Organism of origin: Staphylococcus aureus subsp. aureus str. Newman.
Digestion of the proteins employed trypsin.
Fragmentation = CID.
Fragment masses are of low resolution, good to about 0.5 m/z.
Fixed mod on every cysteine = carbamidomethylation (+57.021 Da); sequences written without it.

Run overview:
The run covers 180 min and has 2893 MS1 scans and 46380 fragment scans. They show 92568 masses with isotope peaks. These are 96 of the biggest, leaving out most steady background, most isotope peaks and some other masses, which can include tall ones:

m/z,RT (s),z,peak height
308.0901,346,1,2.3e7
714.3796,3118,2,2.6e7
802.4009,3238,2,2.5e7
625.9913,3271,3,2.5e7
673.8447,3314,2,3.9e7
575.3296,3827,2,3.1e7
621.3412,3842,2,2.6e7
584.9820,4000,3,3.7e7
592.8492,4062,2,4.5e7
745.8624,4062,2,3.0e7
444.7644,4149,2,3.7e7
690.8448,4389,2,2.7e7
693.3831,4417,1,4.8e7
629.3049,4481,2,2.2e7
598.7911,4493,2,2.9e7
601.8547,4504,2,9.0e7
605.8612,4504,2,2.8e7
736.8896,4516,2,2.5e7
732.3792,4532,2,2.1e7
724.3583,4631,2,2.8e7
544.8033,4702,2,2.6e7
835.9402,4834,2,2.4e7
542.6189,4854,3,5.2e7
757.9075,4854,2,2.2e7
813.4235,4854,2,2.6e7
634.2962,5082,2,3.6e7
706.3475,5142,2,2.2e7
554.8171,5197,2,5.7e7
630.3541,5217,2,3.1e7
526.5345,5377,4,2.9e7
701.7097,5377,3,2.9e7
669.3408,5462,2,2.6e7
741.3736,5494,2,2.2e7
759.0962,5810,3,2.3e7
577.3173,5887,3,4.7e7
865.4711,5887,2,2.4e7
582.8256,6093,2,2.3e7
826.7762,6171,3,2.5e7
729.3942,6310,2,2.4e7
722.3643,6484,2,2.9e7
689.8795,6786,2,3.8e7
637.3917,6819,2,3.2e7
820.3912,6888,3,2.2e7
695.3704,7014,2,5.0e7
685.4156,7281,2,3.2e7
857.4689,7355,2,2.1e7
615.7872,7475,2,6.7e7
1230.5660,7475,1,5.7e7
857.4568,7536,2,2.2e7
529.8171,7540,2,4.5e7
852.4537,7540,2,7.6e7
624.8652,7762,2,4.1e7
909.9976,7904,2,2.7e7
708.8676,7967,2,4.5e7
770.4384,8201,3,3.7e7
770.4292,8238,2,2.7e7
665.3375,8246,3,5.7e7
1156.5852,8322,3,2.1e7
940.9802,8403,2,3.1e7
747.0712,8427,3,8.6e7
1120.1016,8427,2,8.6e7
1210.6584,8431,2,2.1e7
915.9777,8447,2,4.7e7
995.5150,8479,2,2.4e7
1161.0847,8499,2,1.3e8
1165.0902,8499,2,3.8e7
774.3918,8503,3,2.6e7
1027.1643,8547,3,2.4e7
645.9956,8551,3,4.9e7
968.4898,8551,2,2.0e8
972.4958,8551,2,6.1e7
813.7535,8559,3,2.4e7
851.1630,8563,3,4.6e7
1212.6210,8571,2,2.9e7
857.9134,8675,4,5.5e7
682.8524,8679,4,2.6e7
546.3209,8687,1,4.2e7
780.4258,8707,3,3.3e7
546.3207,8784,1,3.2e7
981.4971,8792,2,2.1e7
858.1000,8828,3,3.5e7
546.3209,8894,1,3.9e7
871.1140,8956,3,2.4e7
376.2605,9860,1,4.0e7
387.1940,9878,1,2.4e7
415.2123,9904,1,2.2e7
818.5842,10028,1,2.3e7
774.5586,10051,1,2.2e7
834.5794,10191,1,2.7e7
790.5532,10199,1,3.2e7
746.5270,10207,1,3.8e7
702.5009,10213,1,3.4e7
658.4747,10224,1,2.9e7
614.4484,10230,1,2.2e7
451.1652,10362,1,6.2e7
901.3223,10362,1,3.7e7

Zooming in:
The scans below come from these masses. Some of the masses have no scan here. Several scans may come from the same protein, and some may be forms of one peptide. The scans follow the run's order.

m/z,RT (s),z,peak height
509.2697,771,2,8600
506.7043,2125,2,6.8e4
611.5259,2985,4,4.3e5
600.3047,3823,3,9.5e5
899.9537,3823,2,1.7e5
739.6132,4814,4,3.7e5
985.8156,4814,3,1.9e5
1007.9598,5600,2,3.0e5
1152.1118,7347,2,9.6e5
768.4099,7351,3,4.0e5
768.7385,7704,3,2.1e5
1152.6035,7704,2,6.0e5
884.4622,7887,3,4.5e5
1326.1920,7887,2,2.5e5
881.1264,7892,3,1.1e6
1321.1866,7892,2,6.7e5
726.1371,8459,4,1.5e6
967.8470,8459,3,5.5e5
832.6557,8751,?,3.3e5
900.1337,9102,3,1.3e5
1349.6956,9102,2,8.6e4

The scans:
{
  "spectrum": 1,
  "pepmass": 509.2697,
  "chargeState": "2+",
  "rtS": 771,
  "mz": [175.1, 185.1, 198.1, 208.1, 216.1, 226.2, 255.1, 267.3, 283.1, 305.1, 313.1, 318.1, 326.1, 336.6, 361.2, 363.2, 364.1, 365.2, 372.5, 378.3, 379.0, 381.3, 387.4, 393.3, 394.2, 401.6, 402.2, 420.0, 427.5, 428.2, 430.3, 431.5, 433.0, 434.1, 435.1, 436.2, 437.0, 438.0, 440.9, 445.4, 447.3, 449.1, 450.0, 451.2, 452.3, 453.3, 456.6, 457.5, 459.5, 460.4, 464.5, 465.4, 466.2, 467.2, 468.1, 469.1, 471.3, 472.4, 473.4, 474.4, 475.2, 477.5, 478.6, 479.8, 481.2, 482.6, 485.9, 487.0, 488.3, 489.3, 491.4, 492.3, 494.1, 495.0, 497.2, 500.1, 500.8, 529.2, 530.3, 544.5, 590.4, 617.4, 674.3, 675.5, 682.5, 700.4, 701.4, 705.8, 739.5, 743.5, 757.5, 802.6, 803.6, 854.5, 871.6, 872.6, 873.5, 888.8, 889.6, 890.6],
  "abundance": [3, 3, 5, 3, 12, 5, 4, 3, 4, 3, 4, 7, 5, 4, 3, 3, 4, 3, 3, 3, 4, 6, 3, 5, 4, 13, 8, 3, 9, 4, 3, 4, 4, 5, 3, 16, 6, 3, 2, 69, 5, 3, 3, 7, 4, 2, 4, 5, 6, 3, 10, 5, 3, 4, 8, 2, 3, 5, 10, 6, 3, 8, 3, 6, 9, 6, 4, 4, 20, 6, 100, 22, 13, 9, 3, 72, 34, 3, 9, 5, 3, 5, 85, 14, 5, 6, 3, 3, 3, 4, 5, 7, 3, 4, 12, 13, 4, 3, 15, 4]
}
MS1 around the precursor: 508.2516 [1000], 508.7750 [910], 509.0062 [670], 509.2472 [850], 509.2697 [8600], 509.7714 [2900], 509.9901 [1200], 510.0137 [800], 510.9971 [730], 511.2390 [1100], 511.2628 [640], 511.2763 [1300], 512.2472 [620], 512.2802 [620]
Match: GASKGEGLGNK
Estimated confidence: 99%
Marked peaks:
  198.1 b3-H2O
  216.1 b3
  318.1 y3
  326.1 b4-H2O
  402.2 y8++
  436.2 b10++ or y9-H2O++
  445.4 y9++
  481.2 y10++
  488.3 y5
  489.3 y5 isotope
  500.1 prec-H2O++
  530.3 b6
  617.4 y6
  674.3 y7
  675.5 y7 isotope
  700.4 b8
  701.4 b8 isotope
  739.5 b9-H2O
  757.5 b9
  871.6 b10
  872.6 y9-NH3
  873.5 y9-NH3 isotope
  889.6 y9
  890.6 y9 isotope

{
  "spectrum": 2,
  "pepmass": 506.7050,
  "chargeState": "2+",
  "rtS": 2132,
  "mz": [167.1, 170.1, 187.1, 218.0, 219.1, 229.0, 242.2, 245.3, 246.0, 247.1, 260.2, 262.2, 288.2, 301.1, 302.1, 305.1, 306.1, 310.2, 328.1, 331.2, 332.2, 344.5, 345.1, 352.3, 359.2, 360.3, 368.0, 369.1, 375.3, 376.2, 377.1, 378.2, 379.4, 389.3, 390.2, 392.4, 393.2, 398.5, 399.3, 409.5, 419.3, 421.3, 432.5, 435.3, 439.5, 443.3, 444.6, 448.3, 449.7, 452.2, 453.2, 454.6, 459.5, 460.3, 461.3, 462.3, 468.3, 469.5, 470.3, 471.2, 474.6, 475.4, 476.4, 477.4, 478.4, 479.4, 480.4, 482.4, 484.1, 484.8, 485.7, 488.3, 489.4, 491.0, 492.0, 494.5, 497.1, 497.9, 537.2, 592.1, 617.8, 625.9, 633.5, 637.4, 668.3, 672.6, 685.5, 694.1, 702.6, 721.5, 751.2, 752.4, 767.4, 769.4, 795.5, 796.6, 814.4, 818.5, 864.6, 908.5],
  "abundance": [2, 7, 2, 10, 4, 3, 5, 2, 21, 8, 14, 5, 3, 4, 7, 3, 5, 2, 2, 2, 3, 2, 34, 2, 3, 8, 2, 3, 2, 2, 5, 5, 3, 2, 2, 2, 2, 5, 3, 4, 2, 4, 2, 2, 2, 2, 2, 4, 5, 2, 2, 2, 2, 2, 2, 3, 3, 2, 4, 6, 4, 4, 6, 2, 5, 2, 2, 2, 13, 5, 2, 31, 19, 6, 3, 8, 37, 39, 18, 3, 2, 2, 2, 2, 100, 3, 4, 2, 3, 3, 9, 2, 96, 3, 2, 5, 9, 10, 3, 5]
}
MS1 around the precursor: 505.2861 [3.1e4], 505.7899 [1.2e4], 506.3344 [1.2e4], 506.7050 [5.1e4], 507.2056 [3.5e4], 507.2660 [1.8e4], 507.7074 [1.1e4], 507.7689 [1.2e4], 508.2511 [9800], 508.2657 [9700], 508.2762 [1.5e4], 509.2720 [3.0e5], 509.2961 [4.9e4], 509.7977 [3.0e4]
Match: NMVMCDSR
Estimated confidence: 99%
Marked peaks:
  218.0 a2
  229.0 b2-NH3
  246.0 b2
  260.2 y4-H2O++
  262.2 y2
  328.1 b3-NH3
  345.1 b3
  377.1 y3
  497.9 prec-H2O++
  537.2 y4
  668.3 y5
  751.2 b6
  767.4 y6

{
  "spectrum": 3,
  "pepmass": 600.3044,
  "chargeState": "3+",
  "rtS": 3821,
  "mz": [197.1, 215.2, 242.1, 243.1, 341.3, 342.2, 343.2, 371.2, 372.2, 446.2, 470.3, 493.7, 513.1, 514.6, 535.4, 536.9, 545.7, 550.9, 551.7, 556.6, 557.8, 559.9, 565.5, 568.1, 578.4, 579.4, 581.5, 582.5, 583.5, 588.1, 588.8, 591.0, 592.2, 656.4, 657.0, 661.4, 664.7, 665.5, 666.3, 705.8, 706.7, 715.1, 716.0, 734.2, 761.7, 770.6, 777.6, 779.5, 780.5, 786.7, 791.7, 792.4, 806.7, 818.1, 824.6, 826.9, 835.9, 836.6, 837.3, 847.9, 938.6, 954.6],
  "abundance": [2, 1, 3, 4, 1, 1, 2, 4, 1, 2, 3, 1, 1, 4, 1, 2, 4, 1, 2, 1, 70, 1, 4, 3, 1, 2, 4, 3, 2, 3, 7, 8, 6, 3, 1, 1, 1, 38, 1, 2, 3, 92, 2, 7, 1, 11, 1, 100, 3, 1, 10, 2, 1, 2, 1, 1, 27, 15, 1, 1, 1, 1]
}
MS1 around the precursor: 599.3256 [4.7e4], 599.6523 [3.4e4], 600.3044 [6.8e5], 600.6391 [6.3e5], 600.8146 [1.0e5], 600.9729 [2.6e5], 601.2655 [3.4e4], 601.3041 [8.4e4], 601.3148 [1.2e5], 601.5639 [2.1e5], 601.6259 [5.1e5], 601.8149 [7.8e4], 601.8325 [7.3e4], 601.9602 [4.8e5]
Match: GALEVEATHINEEMKK
Estimated confidence: 99%
Marked peaks:
  242.1 b3
  371.2 b4
  372.2 b4 isotope
  470.3 b5
  557.8 y14+++
  565.5 y9++
  656.4 y11-H2O++
  665.5 y11++
  705.8 y12-H2O++
  715.1 y12++
  770.6 y13-H2O++
  779.5 y13++
  835.9 y14++

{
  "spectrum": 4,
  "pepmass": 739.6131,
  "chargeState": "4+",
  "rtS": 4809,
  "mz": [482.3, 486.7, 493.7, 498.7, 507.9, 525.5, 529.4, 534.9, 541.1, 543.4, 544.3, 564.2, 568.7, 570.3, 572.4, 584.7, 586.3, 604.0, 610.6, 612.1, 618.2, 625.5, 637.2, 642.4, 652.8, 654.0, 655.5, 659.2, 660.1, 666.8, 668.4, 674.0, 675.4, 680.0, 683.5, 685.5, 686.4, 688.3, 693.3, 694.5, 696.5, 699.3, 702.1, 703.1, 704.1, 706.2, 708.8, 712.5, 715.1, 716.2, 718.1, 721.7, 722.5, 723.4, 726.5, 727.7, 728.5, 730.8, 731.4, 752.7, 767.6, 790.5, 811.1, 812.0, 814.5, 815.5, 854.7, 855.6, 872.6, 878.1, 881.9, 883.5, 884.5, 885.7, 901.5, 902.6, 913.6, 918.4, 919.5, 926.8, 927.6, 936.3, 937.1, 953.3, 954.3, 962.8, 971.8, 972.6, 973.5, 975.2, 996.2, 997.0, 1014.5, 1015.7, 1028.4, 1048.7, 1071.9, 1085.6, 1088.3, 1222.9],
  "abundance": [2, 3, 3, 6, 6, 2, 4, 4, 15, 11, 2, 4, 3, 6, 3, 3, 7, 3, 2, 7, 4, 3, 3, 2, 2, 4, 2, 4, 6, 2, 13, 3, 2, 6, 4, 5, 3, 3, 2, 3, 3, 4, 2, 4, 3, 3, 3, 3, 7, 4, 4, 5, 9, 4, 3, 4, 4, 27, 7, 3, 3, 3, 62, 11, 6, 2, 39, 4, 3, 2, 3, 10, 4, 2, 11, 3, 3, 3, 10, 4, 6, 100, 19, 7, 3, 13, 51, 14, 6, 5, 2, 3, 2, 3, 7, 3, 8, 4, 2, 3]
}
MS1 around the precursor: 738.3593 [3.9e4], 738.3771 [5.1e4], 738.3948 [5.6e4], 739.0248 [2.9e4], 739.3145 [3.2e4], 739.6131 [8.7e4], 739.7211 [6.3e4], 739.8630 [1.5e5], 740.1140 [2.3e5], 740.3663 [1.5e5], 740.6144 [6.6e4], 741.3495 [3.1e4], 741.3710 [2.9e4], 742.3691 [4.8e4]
Match: VTNKEELSLAYSPGVAEPCKDIYEDK
Estimated confidence: 99%
Marked peaks:
  541.1 y14+++
  543.4 b10++
  668.4 b12++
  811.1 y14++
  814.5 b7
  815.5 b7 isotope
  854.7 y15++
  883.5 b8-H2O
  901.5 b8
  902.6 b8 isotope
  919.5 y24+++
  936.3 y16++
  962.8 y17-H2O++ or y17-NH3++
  971.8 y17++
  1071.9 y19++
  1085.6 b10

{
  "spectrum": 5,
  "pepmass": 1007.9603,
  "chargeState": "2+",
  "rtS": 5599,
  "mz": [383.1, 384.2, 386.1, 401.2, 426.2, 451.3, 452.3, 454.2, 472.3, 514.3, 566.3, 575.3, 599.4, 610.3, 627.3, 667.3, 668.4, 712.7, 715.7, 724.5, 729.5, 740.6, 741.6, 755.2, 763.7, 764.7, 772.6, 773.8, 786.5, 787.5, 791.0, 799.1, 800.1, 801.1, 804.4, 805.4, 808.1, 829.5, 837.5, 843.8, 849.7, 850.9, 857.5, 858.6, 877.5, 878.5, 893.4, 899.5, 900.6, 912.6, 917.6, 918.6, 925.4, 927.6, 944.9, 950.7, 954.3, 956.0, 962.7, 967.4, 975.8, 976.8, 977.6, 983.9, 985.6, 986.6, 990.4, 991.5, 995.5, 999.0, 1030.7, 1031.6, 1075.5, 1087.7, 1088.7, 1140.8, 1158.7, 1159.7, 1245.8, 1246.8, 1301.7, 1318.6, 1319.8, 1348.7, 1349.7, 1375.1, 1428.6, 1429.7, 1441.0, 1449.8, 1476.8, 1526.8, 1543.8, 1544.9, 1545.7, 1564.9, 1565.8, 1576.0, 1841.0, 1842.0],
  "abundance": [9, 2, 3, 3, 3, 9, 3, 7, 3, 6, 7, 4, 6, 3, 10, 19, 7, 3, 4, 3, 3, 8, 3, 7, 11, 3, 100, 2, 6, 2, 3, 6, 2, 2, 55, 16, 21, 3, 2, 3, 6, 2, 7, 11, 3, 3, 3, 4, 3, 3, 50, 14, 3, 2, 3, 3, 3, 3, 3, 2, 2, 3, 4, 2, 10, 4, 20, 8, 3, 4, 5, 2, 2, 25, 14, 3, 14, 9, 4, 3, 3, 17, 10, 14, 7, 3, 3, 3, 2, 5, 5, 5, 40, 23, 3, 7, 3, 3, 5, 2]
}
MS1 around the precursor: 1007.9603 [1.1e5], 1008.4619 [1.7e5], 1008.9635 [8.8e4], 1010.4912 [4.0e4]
Match: [Gln->pyro-Glu]-QGMTAPQCAGIIHTDFER
Estimated confidence: 99%
Marked peaks:
  383.1 b4-H2O
  401.2 b4
  451.3 y3
  452.3 y3 isotope
  454.2 b5-H2O
  472.3 b5
  566.3 y4
  667.3 y5
  668.4 y5 isotope
  763.7 y13-H2O++
  772.6 y13++
  786.5 y6-H2O
  804.4 y6
  805.4 y6 isotope
  808.1 y14++
  829.5 a8
  857.5 b8
  858.6 y15++
  899.5 y7-H2O
  917.6 y7
  918.6 y7 isotope
  967.4 b10-H2O
  985.6 b10
  986.6 b10 isotope
  999.0 prec-H2O++
  1030.7 y8
  1031.6 y8 isotope
  1087.7 y9
  1088.7 y9 isotope
  1158.7 y10
  1159.7 y10 isotope
  1301.7 y11-NH3
  1318.6 y11
  1319.8 y11 isotope
  1348.7 b13
  1349.7 b13 isotope
  1429.7 y12-NH3
  1449.8 b14
  1526.8 y13-NH3
  1543.8 y13
  1544.9 y13 isotope
  1841.0 b17
  1842.0 b17 isotope

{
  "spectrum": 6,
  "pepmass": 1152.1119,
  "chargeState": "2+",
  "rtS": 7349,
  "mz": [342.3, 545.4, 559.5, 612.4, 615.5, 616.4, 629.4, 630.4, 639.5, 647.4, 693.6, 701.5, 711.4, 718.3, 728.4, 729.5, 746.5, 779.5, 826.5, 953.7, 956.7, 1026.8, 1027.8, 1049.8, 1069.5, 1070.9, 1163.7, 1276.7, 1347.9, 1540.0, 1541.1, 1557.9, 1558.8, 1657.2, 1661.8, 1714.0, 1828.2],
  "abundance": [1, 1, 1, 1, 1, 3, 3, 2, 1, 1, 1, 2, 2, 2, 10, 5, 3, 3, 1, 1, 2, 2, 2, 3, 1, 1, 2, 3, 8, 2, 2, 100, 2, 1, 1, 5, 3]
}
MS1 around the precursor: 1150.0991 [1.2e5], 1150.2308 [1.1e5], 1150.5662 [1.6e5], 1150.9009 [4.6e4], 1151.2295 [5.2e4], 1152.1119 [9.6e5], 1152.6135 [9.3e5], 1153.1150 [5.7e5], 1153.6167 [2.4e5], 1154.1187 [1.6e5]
Match: SFAGINGVPIALNTTDTEEIIK
Estimated confidence: 85%
Marked peaks:
  629.4 b7-H2O
  647.4 b7
  718.3 a8
  728.4 b8-H2O
  746.5 b8
  779.5 y14++
  956.7 b10
  1049.8 y9
  1163.7 y10
  1276.7 y11
  1347.9 y12
  1540.0 y14-H2O
  1541.1 y14-H2O isotope
  1557.9 y14
  1558.8 y14 isotope
  1714.0 y16
  1828.2 y17

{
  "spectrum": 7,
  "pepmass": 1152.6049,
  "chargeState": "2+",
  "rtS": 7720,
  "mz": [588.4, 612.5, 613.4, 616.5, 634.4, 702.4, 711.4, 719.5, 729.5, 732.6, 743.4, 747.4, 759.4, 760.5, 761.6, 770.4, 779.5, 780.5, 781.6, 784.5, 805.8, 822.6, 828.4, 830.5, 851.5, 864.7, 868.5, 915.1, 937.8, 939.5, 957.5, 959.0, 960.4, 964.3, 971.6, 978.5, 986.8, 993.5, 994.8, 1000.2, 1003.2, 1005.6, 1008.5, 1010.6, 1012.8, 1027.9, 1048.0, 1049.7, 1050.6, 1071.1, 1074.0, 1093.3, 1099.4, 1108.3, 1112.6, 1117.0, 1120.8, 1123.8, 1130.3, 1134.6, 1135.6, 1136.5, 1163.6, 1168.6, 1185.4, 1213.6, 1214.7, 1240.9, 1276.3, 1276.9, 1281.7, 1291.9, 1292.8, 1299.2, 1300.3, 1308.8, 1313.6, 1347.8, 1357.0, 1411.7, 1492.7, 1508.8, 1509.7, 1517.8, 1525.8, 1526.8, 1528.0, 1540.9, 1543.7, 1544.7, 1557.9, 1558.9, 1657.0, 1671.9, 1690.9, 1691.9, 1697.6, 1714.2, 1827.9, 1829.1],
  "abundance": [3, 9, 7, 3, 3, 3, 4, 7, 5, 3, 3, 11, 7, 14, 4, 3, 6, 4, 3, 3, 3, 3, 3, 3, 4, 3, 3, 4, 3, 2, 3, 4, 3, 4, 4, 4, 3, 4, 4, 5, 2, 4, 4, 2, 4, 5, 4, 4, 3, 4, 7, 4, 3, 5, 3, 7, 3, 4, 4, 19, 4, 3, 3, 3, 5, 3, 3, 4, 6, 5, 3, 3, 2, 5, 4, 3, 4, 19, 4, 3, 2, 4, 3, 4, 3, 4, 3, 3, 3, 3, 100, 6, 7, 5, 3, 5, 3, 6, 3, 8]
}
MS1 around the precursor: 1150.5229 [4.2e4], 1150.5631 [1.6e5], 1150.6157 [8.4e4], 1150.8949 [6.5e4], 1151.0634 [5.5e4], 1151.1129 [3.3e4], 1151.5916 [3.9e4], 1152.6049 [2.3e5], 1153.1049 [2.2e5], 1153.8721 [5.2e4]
Against scan 6, this peptide measures about 0.99 Da heavier. The peaks in common include scan 6's y9, y10, y12 and y14.
Match: SFAGIN[Deamidated]GVPIALNTTDTEEIIK
Estimated confidence: 98%
Marked peaks:
  719.5 a8
  729.5 b8-H2O
  732.6 y6
  747.4 b8
  830.5 y7-NH3
  939.5 b10-H2O
  957.5 b10
  1010.6 b11-H2O
  1049.7 y9
  1050.6 y9 isotope
  1163.6 y10
  1347.8 y12
  1540.9 y14-NH3
  1557.9 y14
  1558.9 y14 isotope
  1829.1 y17

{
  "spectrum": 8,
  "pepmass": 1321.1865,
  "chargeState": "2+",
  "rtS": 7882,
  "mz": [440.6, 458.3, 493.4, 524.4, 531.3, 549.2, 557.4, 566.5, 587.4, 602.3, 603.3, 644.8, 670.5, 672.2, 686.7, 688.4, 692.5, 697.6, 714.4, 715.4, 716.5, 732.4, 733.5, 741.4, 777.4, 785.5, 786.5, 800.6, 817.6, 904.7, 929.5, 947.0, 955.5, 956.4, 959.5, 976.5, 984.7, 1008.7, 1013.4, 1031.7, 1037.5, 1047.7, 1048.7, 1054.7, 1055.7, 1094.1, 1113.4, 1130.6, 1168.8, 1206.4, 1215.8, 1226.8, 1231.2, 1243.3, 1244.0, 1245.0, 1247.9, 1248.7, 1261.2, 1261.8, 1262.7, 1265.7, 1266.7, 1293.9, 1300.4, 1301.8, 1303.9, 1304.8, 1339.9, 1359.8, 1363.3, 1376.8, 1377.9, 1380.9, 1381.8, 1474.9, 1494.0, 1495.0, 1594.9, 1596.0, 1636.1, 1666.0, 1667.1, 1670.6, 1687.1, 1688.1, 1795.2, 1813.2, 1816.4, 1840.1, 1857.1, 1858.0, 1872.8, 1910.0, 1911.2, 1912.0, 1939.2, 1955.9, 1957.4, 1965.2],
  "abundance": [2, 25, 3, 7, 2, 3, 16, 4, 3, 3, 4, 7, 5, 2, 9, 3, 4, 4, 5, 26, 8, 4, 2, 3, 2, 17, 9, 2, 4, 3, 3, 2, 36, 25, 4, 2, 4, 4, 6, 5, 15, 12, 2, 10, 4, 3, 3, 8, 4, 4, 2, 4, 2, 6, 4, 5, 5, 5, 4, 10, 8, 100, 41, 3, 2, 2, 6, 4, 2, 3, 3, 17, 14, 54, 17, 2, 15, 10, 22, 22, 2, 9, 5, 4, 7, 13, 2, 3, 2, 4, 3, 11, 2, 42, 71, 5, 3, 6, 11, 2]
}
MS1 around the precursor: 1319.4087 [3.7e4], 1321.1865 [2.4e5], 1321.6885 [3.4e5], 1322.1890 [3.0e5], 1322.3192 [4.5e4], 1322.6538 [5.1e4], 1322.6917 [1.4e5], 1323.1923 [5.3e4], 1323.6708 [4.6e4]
Match: AGALAANYPFATIDPNVGIVEVPDAR
Estimated confidence: 99%
Marked peaks:
  458.3 y4
  557.4 y5
  714.4 b8-H2O
  715.4 b8-NH3
  716.5 b8-NH3 isotope
  732.4 b8
  785.5 y7
  786.5 y7 isotope
  955.5 y9
  956.4 y9 isotope
  959.5 b10-NH3
  976.5 b10
  1037.5 y19++ or y10-NH3
  1047.7 b11
  1048.7 b11 isotope
  1054.7 y10
  1055.7 y10 isotope
  1130.6 b12-H2O
  1168.8 y11
  1261.8 b13
  1262.7 b13 isotope
  1265.7 y12
  1266.7 y12 isotope
  1359.8 b14-NH3
  1376.8 b14
  1377.9 b14 isotope
  1380.9 y13
  1381.8 y13 isotope
  1494.0 y14
  1495.0 y14 isotope
  1594.9 y15
  1596.0 y15 isotope
  1666.0 y16
  1667.1 y16 isotope
  1687.1 b17
  1840.1 b19-NH3
  1857.1 b19
  1910.0 y18
  1939.2 b20-NH3

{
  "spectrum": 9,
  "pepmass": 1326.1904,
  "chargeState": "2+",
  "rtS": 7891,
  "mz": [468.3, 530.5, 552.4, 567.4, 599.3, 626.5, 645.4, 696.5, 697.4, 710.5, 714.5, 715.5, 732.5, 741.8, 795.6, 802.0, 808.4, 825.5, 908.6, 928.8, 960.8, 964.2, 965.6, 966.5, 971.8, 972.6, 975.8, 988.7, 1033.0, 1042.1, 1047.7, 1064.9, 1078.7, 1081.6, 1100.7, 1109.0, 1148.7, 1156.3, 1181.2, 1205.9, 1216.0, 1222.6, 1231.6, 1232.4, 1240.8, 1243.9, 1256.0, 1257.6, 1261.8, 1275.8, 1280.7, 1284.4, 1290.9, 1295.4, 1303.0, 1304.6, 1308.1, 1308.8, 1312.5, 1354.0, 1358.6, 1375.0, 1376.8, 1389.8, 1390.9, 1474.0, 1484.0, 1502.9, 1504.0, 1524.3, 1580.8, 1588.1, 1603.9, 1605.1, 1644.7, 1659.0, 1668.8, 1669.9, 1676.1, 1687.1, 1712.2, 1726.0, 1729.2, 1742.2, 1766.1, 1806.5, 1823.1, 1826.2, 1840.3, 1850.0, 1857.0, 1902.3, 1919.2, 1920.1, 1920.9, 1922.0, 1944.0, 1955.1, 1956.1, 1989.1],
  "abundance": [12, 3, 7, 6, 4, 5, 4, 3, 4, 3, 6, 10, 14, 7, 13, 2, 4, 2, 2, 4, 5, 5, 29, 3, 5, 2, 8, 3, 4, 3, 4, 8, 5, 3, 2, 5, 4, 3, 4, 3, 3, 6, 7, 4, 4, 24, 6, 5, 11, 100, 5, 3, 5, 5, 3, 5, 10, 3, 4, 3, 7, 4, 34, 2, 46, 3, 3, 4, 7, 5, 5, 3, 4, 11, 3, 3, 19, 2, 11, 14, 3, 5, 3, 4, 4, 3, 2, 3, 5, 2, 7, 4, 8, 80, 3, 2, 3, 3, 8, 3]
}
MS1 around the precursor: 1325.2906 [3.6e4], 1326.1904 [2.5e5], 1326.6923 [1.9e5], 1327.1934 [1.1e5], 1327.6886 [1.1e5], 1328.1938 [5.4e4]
Compared with scan 8, the neutral mass is about 10.01 Da heavier. Shared peaks include that scan's b8, b13, b14, b17 and b19. Shifted by that mass: that scan's y4 to 468.3, y5 to 567.4, y7 to 795.6, y9 to 965.6, y10 to 1064.9.
Match: AGALAANYPFATIDPNVGIVEVPDAR[Label:13C(6)15N(4)]
Estimated confidence: 99%
Marked peaks:
  468.3 y4
  552.4 b7-NH3
  567.4 y5
  696.5 y6
  714.5 b8-H2O
  715.5 b8-NH3
  732.5 b8
  795.6 y7
  908.6 y8
  965.6 y9
  966.5 y9 isotope
  1064.9 y10
  1148.7 b12
  1243.9 b13-H2O
  1261.8 b13
  1275.8 y12
  1376.8 b14
  1390.9 y13
  1474.0 b15
  1504.0 y14
  1605.1 y15
  1668.8 b17-H2O
  1676.1 y16
  1687.1 b17
  1726.0 b18-H2O
  1823.1 y17
  1857.0 b19
  1902.3 y18-H2O
  1920.1 y18
  1920.9 y18 isotope
  1956.1 b20

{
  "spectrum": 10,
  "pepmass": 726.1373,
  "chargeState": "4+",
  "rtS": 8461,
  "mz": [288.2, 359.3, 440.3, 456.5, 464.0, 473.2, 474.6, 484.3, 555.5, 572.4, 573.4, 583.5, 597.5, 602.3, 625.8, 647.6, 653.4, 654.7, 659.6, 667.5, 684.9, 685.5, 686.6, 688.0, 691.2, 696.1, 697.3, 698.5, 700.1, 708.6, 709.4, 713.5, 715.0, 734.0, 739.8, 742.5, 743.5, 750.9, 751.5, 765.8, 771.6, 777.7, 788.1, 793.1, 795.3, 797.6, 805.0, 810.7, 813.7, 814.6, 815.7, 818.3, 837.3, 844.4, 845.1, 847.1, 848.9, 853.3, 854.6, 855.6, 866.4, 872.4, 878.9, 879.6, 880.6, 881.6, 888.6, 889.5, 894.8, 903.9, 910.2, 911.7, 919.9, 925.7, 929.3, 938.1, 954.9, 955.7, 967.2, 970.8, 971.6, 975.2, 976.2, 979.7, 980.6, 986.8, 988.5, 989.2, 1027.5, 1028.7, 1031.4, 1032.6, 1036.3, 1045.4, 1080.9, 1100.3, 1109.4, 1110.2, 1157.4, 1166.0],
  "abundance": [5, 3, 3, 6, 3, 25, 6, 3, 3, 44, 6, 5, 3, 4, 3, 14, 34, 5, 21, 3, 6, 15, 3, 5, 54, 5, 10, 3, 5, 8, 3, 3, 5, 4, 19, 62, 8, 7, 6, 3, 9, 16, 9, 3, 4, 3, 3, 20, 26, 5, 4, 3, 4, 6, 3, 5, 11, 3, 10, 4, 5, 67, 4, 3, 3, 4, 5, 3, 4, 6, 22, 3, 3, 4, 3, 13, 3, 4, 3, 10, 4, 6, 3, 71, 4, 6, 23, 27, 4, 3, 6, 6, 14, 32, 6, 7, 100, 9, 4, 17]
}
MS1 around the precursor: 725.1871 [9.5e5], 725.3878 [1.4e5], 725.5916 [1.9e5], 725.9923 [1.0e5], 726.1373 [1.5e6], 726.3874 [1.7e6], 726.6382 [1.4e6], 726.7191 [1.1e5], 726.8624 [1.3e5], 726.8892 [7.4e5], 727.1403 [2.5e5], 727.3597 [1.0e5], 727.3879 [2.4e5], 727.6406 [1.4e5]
Match: ETNIPVFHDDQHGTAIVTLAGLVNALR
Estimated confidence: 99%
Marked peaks:
  288.2 y2
  359.3 y3
  473.2 y4
  572.4 y5
  573.4 y5 isotope
  659.6 b18+++
  685.5 y6
  686.6 y6 isotope
  739.8 b21+++
  742.5 y7
  743.5 y7 isotope
  810.7 b23+++
  813.7 y8
  814.6 y8 isotope
  872.4 b25+++
  910.2 b26+++
  938.1 b17++
  979.7 b18-H2O++
  988.5 b18++
  1036.3 b19-H2O++ or b9-NH3
  1045.4 b19++
  1109.4 b21++
  1166.0 b22++ or y22-NH3++

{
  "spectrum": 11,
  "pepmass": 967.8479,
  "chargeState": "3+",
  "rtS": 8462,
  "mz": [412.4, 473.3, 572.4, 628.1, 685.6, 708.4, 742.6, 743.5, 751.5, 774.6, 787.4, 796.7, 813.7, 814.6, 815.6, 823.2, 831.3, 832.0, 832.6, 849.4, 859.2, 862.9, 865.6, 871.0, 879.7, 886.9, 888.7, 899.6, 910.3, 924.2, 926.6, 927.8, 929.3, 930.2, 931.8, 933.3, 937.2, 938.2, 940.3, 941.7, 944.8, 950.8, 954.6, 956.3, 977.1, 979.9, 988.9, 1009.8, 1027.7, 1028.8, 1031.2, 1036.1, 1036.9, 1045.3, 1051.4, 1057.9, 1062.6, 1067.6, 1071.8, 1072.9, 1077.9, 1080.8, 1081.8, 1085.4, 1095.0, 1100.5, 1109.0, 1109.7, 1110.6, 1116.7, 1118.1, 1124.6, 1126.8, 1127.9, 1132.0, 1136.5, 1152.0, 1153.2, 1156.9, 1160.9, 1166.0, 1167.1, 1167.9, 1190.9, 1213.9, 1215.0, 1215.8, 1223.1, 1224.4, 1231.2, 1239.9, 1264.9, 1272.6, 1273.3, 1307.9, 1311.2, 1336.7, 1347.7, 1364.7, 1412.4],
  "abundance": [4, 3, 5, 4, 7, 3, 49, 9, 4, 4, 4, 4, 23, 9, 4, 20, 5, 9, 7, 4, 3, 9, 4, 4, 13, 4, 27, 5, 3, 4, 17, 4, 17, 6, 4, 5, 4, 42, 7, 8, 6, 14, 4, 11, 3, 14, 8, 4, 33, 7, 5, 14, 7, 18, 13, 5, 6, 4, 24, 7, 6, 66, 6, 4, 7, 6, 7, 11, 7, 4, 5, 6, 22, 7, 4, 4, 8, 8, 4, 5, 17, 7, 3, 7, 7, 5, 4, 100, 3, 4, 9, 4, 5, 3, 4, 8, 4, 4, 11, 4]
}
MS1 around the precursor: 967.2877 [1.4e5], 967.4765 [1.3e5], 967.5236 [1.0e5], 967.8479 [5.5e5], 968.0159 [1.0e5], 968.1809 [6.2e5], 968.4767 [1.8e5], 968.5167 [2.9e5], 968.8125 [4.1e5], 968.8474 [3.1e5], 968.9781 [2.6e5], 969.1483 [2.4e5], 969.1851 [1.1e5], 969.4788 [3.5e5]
The same neutral mass as scan 10, in a different charge state and at about the same time. Recurring here: that scan's b17++, b18++, b19++, y4, y5, y6, y7 and y8.
Match: ETNIPVFHDDQHGTAIVTLAGLVNALR
Estimated confidence: 99%
Marked peaks:
  473.3 y4
  572.4 y5
  685.6 y6
  742.6 y7
  743.5 y7 isotope
  813.7 y8
  814.6 y8 isotope
  823.2 b15-H2O++
  832.0 b15++
  879.7 b16-H2O++
  888.7 b16++
  926.6 y9
  927.8 y9 isotope
  929.3 b17-H2O++
  938.2 b17++
  988.9 b18++
  1009.8 y10-H2O
  1027.7 y10
  1028.8 y10 isotope
  1036.1 b19-H2O++
  1045.3 b19++
  1051.4 y20++
  1071.8 b20-H2O++
  1080.8 b20++
  1126.8 y11
  1127.9 y11 isotope
  1166.0 b22++ or y22-NH3++
  1223.1 y23++
  1239.9 y12
  1307.9 b25++

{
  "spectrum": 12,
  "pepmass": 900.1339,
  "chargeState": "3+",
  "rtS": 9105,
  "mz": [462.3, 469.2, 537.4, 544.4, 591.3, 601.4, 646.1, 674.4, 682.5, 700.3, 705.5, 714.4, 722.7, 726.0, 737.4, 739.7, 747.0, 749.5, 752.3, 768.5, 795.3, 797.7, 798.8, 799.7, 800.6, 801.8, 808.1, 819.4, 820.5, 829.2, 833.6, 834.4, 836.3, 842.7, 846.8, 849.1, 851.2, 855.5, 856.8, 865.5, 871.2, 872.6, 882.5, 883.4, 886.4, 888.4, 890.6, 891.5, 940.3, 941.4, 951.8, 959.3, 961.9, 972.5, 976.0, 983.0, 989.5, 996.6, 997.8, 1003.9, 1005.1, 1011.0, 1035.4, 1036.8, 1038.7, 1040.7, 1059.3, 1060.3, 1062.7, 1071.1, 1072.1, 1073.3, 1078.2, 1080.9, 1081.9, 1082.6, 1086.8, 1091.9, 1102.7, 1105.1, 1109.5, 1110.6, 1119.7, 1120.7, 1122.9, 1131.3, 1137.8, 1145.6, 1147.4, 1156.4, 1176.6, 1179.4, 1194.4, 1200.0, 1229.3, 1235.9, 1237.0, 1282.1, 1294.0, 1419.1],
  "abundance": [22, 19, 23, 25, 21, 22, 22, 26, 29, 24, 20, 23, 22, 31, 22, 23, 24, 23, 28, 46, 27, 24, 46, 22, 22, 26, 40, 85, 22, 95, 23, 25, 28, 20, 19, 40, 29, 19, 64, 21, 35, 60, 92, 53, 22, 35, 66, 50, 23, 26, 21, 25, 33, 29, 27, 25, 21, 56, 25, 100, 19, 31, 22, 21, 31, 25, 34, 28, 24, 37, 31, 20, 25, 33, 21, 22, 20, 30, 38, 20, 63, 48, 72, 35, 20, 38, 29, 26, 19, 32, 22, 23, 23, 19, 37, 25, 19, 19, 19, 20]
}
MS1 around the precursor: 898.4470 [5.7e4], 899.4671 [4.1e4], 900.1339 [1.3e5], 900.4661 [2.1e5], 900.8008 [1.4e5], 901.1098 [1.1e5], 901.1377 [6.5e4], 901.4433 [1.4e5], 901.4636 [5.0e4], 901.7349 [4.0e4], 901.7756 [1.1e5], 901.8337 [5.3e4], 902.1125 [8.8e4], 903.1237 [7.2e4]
Match: VDPIDDIEVINMELVLADLESVEK
Estimated confidence: 90%
Marked peaks:
  462.3 y4
  591.3 y5
  768.5 b7
  819.4 y7
  820.5 y7 isotope
  890.6 y8
  996.6 b9
  1102.7 y10
  1109.5 b10
  1110.6 b10 isotope
  1137.8 y20++
  1194.4 y21++

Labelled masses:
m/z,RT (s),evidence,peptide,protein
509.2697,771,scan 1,GASKGEGLGNK,ychF
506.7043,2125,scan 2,NMVMCDSR,maeB
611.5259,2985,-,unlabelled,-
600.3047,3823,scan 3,GALEVEATHINEEMKK,maeB
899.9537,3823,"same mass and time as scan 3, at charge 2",GALEVEATHINEEMKK,maeB
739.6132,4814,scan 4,VTNKEELSLAYSPGVAEPCKDIYEDK,maeB
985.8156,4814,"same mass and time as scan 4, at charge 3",VTNKEELSLAYSPGVAEPCKDIYEDK,maeB
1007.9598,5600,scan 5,[Gln->pyro-Glu]-QGMTAPQCAGIIHTDFER,ychF
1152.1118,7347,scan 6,SFAGINGVPIALNTTDTEEIIK,maeB
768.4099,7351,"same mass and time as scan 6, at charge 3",SFAGINGVPIALNTTDTEEIIK,maeB
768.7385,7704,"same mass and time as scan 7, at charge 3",SFAGIN[Deamidated]GVPIALNTTDTEEIIK,maeB
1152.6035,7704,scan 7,SFAGIN[Deamidated]GVPIALNTTDTEEIIK,maeB
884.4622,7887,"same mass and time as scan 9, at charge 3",AGALAANYPFATIDPNVGIVEVPDAR[Label:13C(6)15N(4)],ychF
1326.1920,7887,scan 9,AGALAANYPFATIDPNVGIVEVPDAR[Label:13C(6)15N(4)],ychF
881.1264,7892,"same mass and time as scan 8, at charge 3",AGALAANYPFATIDPNVGIVEVPDAR,ychF
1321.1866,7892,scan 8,AGALAANYPFATIDPNVGIVEVPDAR,ychF
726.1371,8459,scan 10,ETNIPVFHDDQHGTAIVTLAGLVNALR,maeB
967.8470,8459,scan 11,ETNIPVFHDDQHGTAIVTLAGLVNALR,maeB
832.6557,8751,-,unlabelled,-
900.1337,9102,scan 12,VDPIDDIEVINMELVLADLESVEK,ychF
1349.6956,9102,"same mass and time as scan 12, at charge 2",VDPIDDIEVINMELVLADLESVEK,ychF

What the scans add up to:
- Scans 1, 5, 8, 9 and 12: 4 peptides of Ribosome-binding ATPase YchF (ychF, A0A0H3K6X1). These scans cover residues 25-50, 79-89, 119-142 and 299-316 of its 365 residues.
- Scans 2, 3, 4, 6, 7, 10 and 11: 5 peptides of NADP-dependent malic enzyme, malate dehydrogenase (maeB, A0A0H3K8Z1). These scans cover residues 26-51, 97-118, 150-176, 210-217 and 327-342 of its 409 residues.